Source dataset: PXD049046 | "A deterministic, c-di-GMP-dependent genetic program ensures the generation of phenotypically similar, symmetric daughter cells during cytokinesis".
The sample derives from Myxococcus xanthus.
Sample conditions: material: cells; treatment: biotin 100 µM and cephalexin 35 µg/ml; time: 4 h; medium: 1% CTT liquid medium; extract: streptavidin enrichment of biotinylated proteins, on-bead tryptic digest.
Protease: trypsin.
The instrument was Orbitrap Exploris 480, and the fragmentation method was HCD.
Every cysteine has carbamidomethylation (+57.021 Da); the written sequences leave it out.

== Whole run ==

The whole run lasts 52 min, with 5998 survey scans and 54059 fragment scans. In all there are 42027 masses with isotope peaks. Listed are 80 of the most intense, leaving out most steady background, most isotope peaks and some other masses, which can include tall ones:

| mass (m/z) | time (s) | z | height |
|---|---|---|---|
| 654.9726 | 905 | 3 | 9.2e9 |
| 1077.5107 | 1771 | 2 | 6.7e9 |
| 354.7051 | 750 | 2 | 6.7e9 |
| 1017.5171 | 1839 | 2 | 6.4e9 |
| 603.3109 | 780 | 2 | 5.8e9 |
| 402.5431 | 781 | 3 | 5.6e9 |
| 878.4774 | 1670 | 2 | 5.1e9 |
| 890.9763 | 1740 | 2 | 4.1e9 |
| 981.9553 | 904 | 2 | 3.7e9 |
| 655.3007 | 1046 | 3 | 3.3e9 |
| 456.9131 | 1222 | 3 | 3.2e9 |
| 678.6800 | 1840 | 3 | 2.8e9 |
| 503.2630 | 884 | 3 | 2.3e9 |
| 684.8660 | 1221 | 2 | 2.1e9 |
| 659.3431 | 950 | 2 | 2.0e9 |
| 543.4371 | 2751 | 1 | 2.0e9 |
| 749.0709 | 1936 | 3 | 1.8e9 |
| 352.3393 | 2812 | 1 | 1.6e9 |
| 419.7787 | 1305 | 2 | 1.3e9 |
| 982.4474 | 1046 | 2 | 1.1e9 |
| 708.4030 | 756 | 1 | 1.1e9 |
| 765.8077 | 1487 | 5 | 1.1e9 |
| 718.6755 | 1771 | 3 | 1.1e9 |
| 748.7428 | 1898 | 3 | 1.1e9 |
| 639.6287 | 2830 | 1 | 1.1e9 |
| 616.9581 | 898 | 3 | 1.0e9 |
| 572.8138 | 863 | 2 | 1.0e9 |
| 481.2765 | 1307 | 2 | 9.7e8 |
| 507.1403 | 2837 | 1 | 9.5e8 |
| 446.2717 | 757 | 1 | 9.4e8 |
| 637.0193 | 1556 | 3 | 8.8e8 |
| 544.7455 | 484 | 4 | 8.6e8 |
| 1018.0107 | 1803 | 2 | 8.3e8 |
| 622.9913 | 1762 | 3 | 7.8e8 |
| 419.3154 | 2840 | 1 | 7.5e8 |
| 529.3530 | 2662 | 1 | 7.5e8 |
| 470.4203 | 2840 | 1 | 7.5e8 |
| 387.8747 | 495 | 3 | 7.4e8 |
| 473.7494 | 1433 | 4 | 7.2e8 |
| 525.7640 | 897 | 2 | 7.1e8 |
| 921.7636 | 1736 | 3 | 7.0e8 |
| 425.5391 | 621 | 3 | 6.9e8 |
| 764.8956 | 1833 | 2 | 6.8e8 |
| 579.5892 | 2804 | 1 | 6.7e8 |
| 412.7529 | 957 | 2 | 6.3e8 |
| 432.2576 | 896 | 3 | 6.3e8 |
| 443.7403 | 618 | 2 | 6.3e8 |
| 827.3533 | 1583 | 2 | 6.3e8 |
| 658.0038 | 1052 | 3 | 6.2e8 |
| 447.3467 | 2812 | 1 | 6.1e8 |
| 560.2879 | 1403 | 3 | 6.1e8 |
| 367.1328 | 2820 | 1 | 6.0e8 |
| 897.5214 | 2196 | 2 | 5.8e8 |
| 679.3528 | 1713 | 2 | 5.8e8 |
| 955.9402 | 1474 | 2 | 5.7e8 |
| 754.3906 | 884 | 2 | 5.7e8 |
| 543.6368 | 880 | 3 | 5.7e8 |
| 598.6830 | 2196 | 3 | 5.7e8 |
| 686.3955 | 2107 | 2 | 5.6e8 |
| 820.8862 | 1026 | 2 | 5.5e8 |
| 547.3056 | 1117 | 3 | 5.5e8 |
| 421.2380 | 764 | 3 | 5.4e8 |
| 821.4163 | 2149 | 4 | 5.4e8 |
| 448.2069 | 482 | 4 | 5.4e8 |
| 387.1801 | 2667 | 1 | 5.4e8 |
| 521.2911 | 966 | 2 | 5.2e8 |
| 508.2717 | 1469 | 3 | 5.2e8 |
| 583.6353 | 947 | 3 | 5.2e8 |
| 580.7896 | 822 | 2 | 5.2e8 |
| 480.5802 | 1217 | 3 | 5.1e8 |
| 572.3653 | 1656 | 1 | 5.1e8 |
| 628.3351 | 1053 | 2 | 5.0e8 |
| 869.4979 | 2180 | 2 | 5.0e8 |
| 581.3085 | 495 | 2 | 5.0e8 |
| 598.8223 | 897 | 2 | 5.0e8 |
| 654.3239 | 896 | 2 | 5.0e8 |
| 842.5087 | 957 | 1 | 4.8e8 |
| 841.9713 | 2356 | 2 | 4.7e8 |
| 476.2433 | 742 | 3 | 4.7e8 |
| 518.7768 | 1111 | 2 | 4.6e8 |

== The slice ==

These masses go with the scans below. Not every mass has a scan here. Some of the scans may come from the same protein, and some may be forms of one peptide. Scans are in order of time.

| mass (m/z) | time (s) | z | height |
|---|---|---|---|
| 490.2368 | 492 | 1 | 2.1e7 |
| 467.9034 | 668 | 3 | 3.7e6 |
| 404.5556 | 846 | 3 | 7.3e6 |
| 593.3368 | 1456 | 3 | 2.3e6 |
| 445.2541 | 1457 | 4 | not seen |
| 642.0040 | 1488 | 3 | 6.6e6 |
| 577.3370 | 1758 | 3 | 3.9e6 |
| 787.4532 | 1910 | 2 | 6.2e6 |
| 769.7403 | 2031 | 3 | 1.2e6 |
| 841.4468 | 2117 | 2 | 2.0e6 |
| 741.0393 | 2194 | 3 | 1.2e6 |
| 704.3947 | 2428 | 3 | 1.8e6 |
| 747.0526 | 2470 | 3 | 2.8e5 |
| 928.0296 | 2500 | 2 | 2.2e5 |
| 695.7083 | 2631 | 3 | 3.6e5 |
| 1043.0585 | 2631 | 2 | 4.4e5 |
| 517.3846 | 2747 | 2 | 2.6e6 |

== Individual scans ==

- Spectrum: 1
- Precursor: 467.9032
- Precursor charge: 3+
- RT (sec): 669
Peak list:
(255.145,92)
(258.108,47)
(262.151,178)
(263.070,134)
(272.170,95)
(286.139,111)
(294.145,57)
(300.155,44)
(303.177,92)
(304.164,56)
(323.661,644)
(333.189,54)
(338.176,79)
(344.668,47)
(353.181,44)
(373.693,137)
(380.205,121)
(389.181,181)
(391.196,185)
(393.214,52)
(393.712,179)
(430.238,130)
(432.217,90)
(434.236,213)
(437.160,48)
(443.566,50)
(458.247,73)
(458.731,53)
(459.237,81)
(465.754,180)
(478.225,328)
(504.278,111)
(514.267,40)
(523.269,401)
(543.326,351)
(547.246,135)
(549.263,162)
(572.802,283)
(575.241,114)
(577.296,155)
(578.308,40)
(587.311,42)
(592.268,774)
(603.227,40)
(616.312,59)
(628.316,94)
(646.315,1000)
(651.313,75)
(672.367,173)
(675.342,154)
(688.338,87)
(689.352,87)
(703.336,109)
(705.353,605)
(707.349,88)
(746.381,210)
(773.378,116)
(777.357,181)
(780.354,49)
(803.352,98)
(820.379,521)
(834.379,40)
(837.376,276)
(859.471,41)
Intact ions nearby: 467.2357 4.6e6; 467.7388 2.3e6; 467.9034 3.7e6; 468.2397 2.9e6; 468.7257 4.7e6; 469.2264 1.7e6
Call: EQVDALAKDEQR (99%)
Source protein: DUF4139 domain-containing protein (MXAN_0657, Q1DEJ8)
Ions assigned: {"b2": 258.11, "y2": 303.18, "y5 2+": 338.18, "y6 2+": 373.69, "y7 2+": 430.24, "y3": 432.22, "y8 2+": 465.75, "y9-H2O 2+": 514.27, "y9 2+": 523.27, "y4": 547.25, "y10 2+": 572.80, "y11-NH3 2+": 628.32, "y5": 675.34, "y6": 746.38, "y7": 859.47}
Likely also present: VGEM(+15.99)ISER [z=2] - b3 286.14, y2 304.16, y3 391.20, y4 504.28, y5 651.31, y6 780.35, y7 837.38

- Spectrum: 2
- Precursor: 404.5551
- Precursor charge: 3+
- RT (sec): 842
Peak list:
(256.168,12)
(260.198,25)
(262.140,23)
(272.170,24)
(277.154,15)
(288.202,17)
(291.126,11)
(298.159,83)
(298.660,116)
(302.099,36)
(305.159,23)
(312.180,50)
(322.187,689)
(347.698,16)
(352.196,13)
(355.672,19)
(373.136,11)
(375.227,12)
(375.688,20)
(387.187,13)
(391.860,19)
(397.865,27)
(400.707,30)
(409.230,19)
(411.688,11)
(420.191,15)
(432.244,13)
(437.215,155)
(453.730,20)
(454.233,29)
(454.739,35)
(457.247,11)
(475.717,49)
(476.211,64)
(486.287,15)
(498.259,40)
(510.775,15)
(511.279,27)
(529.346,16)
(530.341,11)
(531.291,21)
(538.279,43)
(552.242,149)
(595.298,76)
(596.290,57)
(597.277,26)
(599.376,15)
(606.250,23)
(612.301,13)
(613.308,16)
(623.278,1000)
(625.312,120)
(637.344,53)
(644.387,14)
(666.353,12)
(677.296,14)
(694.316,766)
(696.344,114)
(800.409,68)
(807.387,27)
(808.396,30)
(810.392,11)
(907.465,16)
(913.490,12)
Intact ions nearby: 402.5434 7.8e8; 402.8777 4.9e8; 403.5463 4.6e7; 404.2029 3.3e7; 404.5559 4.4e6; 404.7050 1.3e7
Call: AQVLYVEHPR (90%)
Source protein: DUF4139 domain-containing protein (MXAN_0657, Q1DEJ8)
Ions assigned: {"y2": 272.17, "y6 2+": 400.71, "y3": 409.23, "y7 2+": 457.25, "y4": 538.28, "y5": 637.34, "y6": 800.41, "y7": 913.49}
Likely also present: LAADDFR [z=2] - b3 256.17, y2 322.19, y3 437.22, y4 552.24, y5 623.28, y6 694.32

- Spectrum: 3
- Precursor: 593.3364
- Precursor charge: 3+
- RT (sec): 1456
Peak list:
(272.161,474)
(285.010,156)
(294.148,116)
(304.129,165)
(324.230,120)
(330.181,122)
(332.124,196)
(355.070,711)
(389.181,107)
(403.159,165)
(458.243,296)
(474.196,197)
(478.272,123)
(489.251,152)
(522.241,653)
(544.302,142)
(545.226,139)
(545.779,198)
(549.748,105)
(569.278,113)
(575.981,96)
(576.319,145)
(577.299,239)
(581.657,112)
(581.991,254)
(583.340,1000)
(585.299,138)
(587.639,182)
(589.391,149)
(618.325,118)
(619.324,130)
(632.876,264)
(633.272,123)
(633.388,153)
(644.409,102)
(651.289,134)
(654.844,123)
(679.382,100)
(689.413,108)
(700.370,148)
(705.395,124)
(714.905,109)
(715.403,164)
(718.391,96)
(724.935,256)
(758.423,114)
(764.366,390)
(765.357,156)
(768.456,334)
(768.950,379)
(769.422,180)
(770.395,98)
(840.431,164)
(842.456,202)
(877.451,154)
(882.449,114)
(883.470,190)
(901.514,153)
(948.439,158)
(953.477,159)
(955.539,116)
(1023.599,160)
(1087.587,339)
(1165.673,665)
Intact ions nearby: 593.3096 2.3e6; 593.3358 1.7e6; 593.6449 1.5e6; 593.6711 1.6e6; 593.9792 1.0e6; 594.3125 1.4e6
Call: NQSALVPILHKPFEGK (99%)
Source protein: DUF4139 domain-containing protein (MXAN_0657, Q1DEJ8)
Ions assigned: {"internal-SAL": 272.16, "internal-PIL": 324.23, "y8 2+": 478.27, "y5": 577.30, "y10 2+": 583.34, "y11 2+": 632.88, "y12 2+": 689.41, "y6": 705.40, "b13-NH3 2+": 714.91, "b13-NH3 2+ isotope": 715.40, "y13 2+": 724.94, "y14 2+": 768.46, "y7": 842.46, "y8": 955.54, "y10": 1165.67}
Likely also present: EGYAAAKPIILEPMM(+15.99)K [z=3] - y2 294.15, y4 522.24, y5 651.29, y6 764.37, y7 877.45, y9 1087.59

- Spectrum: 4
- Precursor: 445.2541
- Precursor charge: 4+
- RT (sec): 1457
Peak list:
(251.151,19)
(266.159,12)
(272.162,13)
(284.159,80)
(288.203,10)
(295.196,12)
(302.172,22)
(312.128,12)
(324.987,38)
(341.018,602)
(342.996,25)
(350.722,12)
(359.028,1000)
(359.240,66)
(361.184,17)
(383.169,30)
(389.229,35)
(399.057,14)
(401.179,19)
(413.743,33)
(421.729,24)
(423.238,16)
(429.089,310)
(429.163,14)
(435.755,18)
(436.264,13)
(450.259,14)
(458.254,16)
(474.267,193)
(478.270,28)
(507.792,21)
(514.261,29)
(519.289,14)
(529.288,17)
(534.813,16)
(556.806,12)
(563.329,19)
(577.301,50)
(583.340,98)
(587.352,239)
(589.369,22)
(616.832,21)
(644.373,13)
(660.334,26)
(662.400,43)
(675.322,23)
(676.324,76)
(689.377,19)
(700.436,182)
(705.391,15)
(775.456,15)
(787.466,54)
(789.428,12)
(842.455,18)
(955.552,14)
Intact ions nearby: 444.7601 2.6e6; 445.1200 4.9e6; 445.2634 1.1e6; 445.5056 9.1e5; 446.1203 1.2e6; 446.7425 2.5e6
Same neutral mass as scan 3, in a different charge state and at about the same time. The peaks in common include that scan's y5, y6, y7, y8 2+ and y10 2+.
Call: NQSALVPILHKPFEGK (90%)
Source protein: DUF4139 domain-containing protein (MXAN_0657, Q1DEJ8)
Ions assigned: {"b3-H2O": 312.13, "b4-H2O": 383.17, "y10 3+": 389.23, "b4": 401.18, "y7 2+": 421.73, "y8 2+": 478.27, "b5": 514.26, "y9 2+": 534.81, "y5": 577.30, "y10 2+": 583.34, "y6": 705.39, "y7": 842.46}
Likely also present: TSLLDAIR [z=2] - y2 288.20, b3 302.17, y3 359.24, y4 474.27, y5 587.35, y6 700.44, y7 787.47

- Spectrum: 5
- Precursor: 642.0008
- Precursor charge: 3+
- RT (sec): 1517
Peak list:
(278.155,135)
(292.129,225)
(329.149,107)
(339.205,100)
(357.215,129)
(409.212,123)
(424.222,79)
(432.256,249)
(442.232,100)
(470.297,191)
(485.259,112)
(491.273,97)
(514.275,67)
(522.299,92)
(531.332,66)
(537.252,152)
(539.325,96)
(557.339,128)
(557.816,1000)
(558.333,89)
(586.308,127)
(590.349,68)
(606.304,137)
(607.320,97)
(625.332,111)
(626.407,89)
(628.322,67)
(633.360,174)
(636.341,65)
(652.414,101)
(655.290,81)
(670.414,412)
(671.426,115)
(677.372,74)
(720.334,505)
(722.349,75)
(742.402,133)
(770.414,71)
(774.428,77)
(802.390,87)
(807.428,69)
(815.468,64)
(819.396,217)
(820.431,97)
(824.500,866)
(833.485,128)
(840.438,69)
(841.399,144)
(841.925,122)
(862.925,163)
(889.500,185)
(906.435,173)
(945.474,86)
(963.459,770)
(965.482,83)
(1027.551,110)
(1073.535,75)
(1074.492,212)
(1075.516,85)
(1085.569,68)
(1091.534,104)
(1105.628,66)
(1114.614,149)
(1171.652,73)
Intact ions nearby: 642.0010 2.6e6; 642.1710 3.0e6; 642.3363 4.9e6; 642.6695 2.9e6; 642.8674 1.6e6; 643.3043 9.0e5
Call: DKLLSIYQGSVNDNVMK (99%)
Source protein: Uncharacterized protein (BHS09_05395, A0AAE6FW27)
Ions assigned: {"y2": 278.16, "internal-VND": 329.15, "b3-H2O": 339.21, "b3": 357.22, "b4": 470.30, "y4": 491.27, "y10-H2O 2+": 537.25, "b5-H2O": 539.33, "b5": 557.34, "b6-H2O": 652.41, "b6": 670.41, "y6": 720.33, "y7-NH3": 802.39, "b7-H2O": 815.47, "y7": 819.40, "b7": 833.49, "y8": 906.44, "y9": 963.46, "y10-NH3": 1074.49, "y10": 1091.53}

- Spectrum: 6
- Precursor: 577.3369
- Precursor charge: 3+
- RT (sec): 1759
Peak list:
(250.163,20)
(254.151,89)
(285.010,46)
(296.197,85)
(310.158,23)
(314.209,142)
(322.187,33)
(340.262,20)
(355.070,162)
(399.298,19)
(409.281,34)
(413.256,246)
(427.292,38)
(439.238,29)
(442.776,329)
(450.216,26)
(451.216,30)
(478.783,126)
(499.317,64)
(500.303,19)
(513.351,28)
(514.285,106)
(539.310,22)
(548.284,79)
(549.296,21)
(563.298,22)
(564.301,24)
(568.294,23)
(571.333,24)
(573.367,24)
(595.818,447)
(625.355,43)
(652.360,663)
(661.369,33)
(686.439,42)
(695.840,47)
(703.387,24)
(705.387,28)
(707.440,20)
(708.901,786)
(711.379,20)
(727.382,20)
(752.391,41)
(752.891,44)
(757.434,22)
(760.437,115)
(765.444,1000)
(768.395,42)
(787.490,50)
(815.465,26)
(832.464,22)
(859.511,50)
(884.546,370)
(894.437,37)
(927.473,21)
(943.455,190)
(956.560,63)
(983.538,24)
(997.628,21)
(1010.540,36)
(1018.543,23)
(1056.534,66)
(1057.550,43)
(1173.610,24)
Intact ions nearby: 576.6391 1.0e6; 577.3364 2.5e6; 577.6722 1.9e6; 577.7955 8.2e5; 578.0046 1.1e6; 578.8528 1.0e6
Call: TVILLYSDVLGPQRR (90%)
Source protein: Uncharacterized protein (BHS09_05395, A0AAE6FW27)
Ions assigned: {"b3-H2O": 296.20, "b3": 314.21, "internal-ILL": 340.26, "a4": 399.30, "b4-H2O": 409.28, "y7 2+": 413.26, "b4": 427.29, "y9 2+": 514.29, "y4-NH3": 539.31, "parent-H2O 3+": 571.33, "y10 2+": 595.82, "y11 2+": 652.36, "y12 2+": 708.90, "y13 2+": 765.44, "y9-NH3": 1010.54, "y10-NH3": 1173.61}

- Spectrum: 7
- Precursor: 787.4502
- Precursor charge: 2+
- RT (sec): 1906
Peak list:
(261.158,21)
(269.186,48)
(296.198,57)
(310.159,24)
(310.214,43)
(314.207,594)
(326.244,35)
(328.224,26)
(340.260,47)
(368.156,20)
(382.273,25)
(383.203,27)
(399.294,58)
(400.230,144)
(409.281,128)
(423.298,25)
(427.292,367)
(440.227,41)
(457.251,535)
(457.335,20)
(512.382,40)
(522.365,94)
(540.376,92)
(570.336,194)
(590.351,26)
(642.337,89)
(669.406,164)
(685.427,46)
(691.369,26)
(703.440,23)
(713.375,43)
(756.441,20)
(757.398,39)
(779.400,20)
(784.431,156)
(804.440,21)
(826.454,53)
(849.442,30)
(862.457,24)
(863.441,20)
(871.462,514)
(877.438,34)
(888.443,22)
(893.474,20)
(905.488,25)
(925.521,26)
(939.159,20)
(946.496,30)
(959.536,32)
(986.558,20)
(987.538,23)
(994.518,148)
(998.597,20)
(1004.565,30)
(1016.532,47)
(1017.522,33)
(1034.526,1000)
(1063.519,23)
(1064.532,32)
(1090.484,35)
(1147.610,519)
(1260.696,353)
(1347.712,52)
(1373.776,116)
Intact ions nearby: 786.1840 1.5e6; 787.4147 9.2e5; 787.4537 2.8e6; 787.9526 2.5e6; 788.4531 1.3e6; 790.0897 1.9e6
Call: TVILLYSDVLGPQR (99%)
Source protein: Uncharacterized protein (BHS09_05395, A0AAE6FW27)
Ions assigned: {"b3-H2O": 296.20, "b3": 314.21, "internal-VIL": 326.24, "internal-ILL": 340.26, "y3-NH3": 383.20, "a4": 399.29, "y3": 400.23, "b4-H2O": 409.28, "b4": 427.29, "y4-NH3": 440.23, "y4": 457.25, "a5": 512.38, "b5-H2O": 522.37, "b5": 540.38, "y5": 570.34, "y6": 669.41, "b6-H2O": 685.43, "b6": 703.44, "y7": 784.43, "y8": 871.46, "b9-H2O": 986.56, "b9": 1004.57, "y9": 1034.53, "y10": 1147.61, "y11": 1260.70, "y12": 1373.78}
Likely also present: DMQPPLSAGPEAGWVLAPGFHGK [z=3] - y6 642.34, y7 713.38, y8 826.45, y9 925.52

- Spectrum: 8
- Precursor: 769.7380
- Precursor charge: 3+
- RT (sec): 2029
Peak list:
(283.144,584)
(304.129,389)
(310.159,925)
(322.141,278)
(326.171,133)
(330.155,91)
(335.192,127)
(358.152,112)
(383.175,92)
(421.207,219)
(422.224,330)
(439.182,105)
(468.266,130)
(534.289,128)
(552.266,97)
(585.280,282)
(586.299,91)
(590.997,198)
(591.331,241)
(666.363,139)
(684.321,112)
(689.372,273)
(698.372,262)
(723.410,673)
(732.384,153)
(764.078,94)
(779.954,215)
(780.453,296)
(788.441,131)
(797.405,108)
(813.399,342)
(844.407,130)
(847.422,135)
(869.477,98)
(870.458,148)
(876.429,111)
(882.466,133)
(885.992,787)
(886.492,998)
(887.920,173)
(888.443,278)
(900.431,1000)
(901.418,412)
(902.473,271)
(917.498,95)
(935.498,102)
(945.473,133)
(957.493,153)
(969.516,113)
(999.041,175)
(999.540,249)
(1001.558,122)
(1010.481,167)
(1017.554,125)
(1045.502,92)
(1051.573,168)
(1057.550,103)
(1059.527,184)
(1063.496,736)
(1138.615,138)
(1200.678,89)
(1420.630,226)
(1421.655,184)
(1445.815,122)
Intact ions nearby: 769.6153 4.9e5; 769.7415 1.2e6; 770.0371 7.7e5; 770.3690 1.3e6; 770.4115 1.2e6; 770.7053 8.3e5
Call: YFPEPDLPPLHVSAEAIAAAAK (90%)
Source protein: Aspartyl/glutamyl-tRNA(Asn/Gln) amidotransferase subunit B (gatB, Q1DCA2)
Ions assigned: {"a2": 283.14, "y20 3+": 666.36, "y15 2+": 723.41, "y16 2+": 779.95, "y16 2+ isotope": 780.45, "y18 2+": 885.99, "y18 2+ isotope": 886.49, "y20 2+": 999.04, "y20 2+ isotope": 999.54, "y11": 1001.56, "y12": 1138.62, "y15": 1445.82}

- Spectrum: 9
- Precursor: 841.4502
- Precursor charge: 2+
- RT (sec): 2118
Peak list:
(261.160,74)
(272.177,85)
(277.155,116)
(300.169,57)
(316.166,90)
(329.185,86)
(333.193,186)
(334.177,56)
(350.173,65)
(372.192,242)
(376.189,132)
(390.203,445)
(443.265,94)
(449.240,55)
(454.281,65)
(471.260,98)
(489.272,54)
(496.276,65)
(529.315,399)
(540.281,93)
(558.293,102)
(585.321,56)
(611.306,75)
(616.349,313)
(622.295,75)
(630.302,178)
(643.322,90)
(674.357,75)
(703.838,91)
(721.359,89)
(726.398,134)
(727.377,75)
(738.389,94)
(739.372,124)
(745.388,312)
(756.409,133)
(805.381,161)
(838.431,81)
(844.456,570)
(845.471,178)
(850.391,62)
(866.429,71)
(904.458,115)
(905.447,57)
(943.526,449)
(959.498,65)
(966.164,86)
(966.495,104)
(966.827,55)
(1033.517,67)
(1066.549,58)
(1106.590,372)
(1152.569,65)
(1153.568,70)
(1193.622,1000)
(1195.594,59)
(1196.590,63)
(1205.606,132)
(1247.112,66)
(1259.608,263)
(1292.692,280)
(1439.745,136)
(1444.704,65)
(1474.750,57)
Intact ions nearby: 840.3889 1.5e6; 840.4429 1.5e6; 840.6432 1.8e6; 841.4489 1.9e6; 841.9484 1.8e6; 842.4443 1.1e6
Call: ELFVSYVVESPVWK (90%)
Source protein: DUF4139 domain-containing protein (MXAN_0657, Q1DEJ8)
Ions assigned: {"internal-LF": 261.16, "y2-NH3": 316.17, "y2": 333.19, "internal-FVS": 334.18, "internal-VSY": 350.17, "b3-H2O": 372.19, "b3": 390.20, "internal-VSYV": 449.24, "b4-H2O": 471.26, "b4": 489.27, "y4": 529.32, "b5-H2O": 558.29, "y5": 616.35, "b6-H2O": 721.36, "y6-H2O": 727.38, "b6": 739.37, "y6": 745.39, "b7": 838.43, "y7": 844.46, "y8": 943.53, "b9": 1066.55, "y9": 1106.59, "b10": 1153.57, "y10": 1193.62, "y11": 1292.69, "y12": 1439.75}

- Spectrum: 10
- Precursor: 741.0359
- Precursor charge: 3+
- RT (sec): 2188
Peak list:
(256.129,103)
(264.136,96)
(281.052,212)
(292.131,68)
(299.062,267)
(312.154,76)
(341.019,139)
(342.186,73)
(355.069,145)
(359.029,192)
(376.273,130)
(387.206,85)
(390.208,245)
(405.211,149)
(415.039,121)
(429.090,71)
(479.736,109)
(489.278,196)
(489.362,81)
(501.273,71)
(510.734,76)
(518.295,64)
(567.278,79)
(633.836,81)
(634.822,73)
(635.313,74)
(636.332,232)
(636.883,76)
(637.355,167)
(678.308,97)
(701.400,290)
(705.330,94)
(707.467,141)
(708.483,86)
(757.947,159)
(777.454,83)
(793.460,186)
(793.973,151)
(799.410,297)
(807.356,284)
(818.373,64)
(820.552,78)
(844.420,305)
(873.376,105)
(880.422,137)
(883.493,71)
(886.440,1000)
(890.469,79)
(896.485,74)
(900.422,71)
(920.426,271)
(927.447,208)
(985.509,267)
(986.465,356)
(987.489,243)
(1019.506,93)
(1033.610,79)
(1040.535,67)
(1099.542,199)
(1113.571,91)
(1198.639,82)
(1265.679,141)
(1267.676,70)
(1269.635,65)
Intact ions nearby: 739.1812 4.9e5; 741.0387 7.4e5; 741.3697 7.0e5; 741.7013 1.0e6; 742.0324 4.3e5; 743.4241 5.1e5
Call: QYLISSMGLDQVSYFVSQR (99%)
Source protein: DUF4139 domain-containing protein (MXAN_0657, Q1DEJ8)
Ions assigned: {"a2": 264.14, "b2": 292.13, "b3-H2O": 387.21, "y3": 390.21, "b3": 405.21, "y4": 489.28, "b4-NH3": 501.27, "b4": 518.30, "y6": 799.41, "b8": 880.42, "y7": 886.44, "y8": 985.51, "y9": 1113.57}

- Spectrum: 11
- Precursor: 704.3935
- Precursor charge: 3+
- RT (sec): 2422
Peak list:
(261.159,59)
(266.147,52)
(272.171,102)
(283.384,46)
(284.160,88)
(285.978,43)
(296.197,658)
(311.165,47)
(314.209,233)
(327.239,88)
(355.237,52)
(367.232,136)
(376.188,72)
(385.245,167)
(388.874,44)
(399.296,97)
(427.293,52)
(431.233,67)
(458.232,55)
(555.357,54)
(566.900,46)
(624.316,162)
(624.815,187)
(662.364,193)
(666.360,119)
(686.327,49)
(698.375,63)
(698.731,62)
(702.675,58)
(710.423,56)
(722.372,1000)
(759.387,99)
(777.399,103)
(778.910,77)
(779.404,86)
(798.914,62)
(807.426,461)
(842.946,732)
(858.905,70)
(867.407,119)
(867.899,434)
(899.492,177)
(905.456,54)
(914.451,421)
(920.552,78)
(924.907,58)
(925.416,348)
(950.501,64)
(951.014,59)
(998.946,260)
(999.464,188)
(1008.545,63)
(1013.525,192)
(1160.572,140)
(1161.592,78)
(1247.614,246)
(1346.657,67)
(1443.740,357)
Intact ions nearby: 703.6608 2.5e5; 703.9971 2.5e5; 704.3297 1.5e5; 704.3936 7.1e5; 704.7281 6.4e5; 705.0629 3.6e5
Call: LSLIAGLPVSFVHDLYNPR (99%)
Source protein: DUF4139 domain-containing protein (MXAN_0657, Q1DEJ8)
Ions assigned: {"y2": 272.17, "internal-PVS": 284.16, "b3-H2O": 296.20, "b3": 314.21, "internal-LIAG": 355.24, "internal-GLPV": 367.23, "internal-SLIA": 385.25, "a4": 399.30, "b4": 427.29, "internal-PVSF": 431.23, "b6": 555.36, "y10 2+": 624.32, "y10 2+ isotope": 624.82, "y5": 662.36, "parent-NH3 3+": 698.73, "y12 2+": 722.37, "y6-H2O": 759.39, "y6": 777.40, "y13 2+": 778.91, "y14-NH3 2+": 798.91, "y14 2+": 807.43, "y15 2+": 842.95, "y16 2+": 899.49, "y7": 914.45, "y8": 1013.53, "y9": 1160.57, "y10": 1247.61, "y12": 1443.74}

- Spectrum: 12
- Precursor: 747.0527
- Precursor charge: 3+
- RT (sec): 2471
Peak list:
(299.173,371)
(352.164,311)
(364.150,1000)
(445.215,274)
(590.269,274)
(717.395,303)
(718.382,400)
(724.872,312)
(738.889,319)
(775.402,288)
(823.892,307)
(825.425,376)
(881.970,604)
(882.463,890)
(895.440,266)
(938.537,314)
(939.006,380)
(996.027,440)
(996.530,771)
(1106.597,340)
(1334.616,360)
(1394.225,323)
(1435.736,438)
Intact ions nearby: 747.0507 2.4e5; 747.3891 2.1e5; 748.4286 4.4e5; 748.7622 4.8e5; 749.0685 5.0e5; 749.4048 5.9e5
Call: TFDILDVSELEFLDEAVRK (90%)
Source protein: DUF4139 domain-containing protein (MXAN_0657, Q1DEJ8)
Ions assigned: {"b3": 364.15, "y6": 717.40, "y12 2+": 718.38, "y14 2+": 825.43, "y15 2+": 881.97, "y17 2+": 996.03, "y17 2+ isotope": 996.53, "y9": 1106.60, "y12": 1435.74}

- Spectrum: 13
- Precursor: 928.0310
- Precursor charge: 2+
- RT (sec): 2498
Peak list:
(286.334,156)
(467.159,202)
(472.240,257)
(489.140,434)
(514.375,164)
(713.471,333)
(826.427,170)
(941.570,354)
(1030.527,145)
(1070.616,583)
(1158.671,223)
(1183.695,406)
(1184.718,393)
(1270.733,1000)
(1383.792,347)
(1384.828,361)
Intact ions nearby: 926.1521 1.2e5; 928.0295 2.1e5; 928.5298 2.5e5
Call: LADTALSLEEVQALILR (45%); LADTALSLEEVQAIILR (45%)
Leucine and isoleucine cannot be told apart here.
Source protein: DnaK family protein (MXAN_6605, Q1CY00)
Ions assigned for the first candidate: {"b5": 472.24, "y4": 514.38, "y6": 713.47, "y8": 941.57, "y9": 1070.62, "y10": 1183.70, "y11": 1270.73}

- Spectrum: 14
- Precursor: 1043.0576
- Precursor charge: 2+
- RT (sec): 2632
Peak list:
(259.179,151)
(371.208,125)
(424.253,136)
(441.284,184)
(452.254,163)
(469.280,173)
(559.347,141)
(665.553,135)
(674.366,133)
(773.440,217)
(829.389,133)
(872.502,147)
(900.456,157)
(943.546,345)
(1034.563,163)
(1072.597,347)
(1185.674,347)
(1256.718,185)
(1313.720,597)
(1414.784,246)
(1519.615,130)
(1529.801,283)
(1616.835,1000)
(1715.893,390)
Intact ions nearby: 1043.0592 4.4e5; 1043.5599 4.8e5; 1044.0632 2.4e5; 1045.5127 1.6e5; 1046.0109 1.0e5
Call: GLAQVSDTGAIEAVVDDILAK (99%)
Source protein: Aspartyl/glutamyl-tRNA(Asn/Gln) amidotransferase subunit B (gatB, Q1DCA2)
Ions assigned: {"a5": 441.28, "b5-NH3": 452.25, "b5": 469.28, "y5": 559.35, "y6": 674.37, "y7": 773.44, "b9": 829.39, "y8": 872.50, "b10": 900.46, "y9": 943.55, "parent-NH3 2+": 1034.56, "y10": 1072.60, "y11": 1185.67, "y12": 1256.72, "y13": 1313.72, "y14": 1414.78, "y15": 1529.80, "y16": 1616.84, "y17": 1715.89}

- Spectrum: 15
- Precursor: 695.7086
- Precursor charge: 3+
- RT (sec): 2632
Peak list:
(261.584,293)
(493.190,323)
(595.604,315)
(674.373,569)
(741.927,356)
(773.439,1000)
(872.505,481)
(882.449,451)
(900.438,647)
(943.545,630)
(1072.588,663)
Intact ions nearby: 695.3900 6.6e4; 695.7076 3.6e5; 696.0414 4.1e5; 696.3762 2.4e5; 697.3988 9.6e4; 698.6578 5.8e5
Same neutral mass as scan 14, in a different charge state and at about the same time. Recurring here: that scan's b10, y6, y7, y8, y9 and y10.
Call: GLAQVSDTGAIEAVVDDILAK (90%)
Source protein: Aspartyl/glutamyl-tRNA(Asn/Gln) amidotransferase subunit B (gatB, Q1DCA2)
Ions assigned: {"y6": 674.37, "y7": 773.44, "y8": 872.51, "b10": 900.44, "y9": 943.55, "y10": 1072.59}

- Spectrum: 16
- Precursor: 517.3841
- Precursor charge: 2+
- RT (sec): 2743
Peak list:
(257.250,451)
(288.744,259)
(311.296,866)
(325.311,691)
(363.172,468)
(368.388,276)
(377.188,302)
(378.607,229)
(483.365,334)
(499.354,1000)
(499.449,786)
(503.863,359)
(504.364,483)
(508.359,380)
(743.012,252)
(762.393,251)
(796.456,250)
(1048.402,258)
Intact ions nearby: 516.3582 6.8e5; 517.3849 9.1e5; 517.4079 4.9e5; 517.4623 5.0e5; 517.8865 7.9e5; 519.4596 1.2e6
Call: no confident match

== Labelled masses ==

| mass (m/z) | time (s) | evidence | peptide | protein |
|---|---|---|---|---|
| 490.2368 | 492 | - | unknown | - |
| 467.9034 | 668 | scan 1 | EQVDALAKDEQR | DUF4139 domain-containing protein (Q1DEJ8) |
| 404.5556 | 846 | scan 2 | AQVLYVEHPR | DUF4139 domain-containing protein (Q1DEJ8) |
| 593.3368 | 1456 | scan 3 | NQSALVPILHKPFEGK | DUF4139 domain-containing protein (Q1DEJ8) |
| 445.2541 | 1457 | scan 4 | NQSALVPILHKPFEGK | DUF4139 domain-containing protein (Q1DEJ8) |
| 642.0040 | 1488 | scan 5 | DKLLSIYQGSVNDNVMK | Uncharacterized protein (A0AAE6FW27) |
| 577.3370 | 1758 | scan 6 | TVILLYSDVLGPQRR | Uncharacterized protein (A0AAE6FW27) |
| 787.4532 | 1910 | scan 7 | TVILLYSDVLGPQR | Uncharacterized protein (A0AAE6FW27) |
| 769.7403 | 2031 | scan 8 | YFPEPDLPPLHVSAEAIAAAAK | gatB |
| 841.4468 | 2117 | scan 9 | ELFVSYVVESPVWK | DUF4139 domain-containing protein (Q1DEJ8) |
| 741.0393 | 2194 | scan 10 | QYLISSMGLDQVSYFVSQR | DUF4139 domain-containing protein (Q1DEJ8) |
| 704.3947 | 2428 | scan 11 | LSLIAGLPVSFVHDLYNPR | DUF4139 domain-containing protein (Q1DEJ8) |
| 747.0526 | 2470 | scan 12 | TFDILDVSELEFLDEAVRK | DUF4139 domain-containing protein (Q1DEJ8) |
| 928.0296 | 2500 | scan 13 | LADTALSLEEVQALILR (I or L uncertain) | DnaK family protein (Q1CY00) |
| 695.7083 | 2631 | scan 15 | GLAQVSDTGAIEAVVDDILAK | gatB |
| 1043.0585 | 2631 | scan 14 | GLAQVSDTGAIEAVVDDILAK | gatB |
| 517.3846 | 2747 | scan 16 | unknown | - |

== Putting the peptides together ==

- Scans 1, 2, 3, 4, 9, 10, 11 and 12: 7 peptides of DUF4139 domain-containing protein (MXAN_0657, Q1DEJ8). These scans cover residues 154-172, 203-216, 250-268, 375-390, 500-509, 554-572 and 590-601 of its 681 residues.
- Scans 5, 6 and 7: 3 peptides of Uncharacterized protein (BHS09_05395, A0AAE6FW27). These scans cover residues 62-78 and 159-173 of its 323 residues.
- Scans 8, 14 and 15: 2 peptides of Aspartyl/glutamyl-tRNA(Asn/Gln) amidotransferase subunit B (gatB, Q1DCA2). These scans cover residues 274-295 and 413-433 of its 479 residues.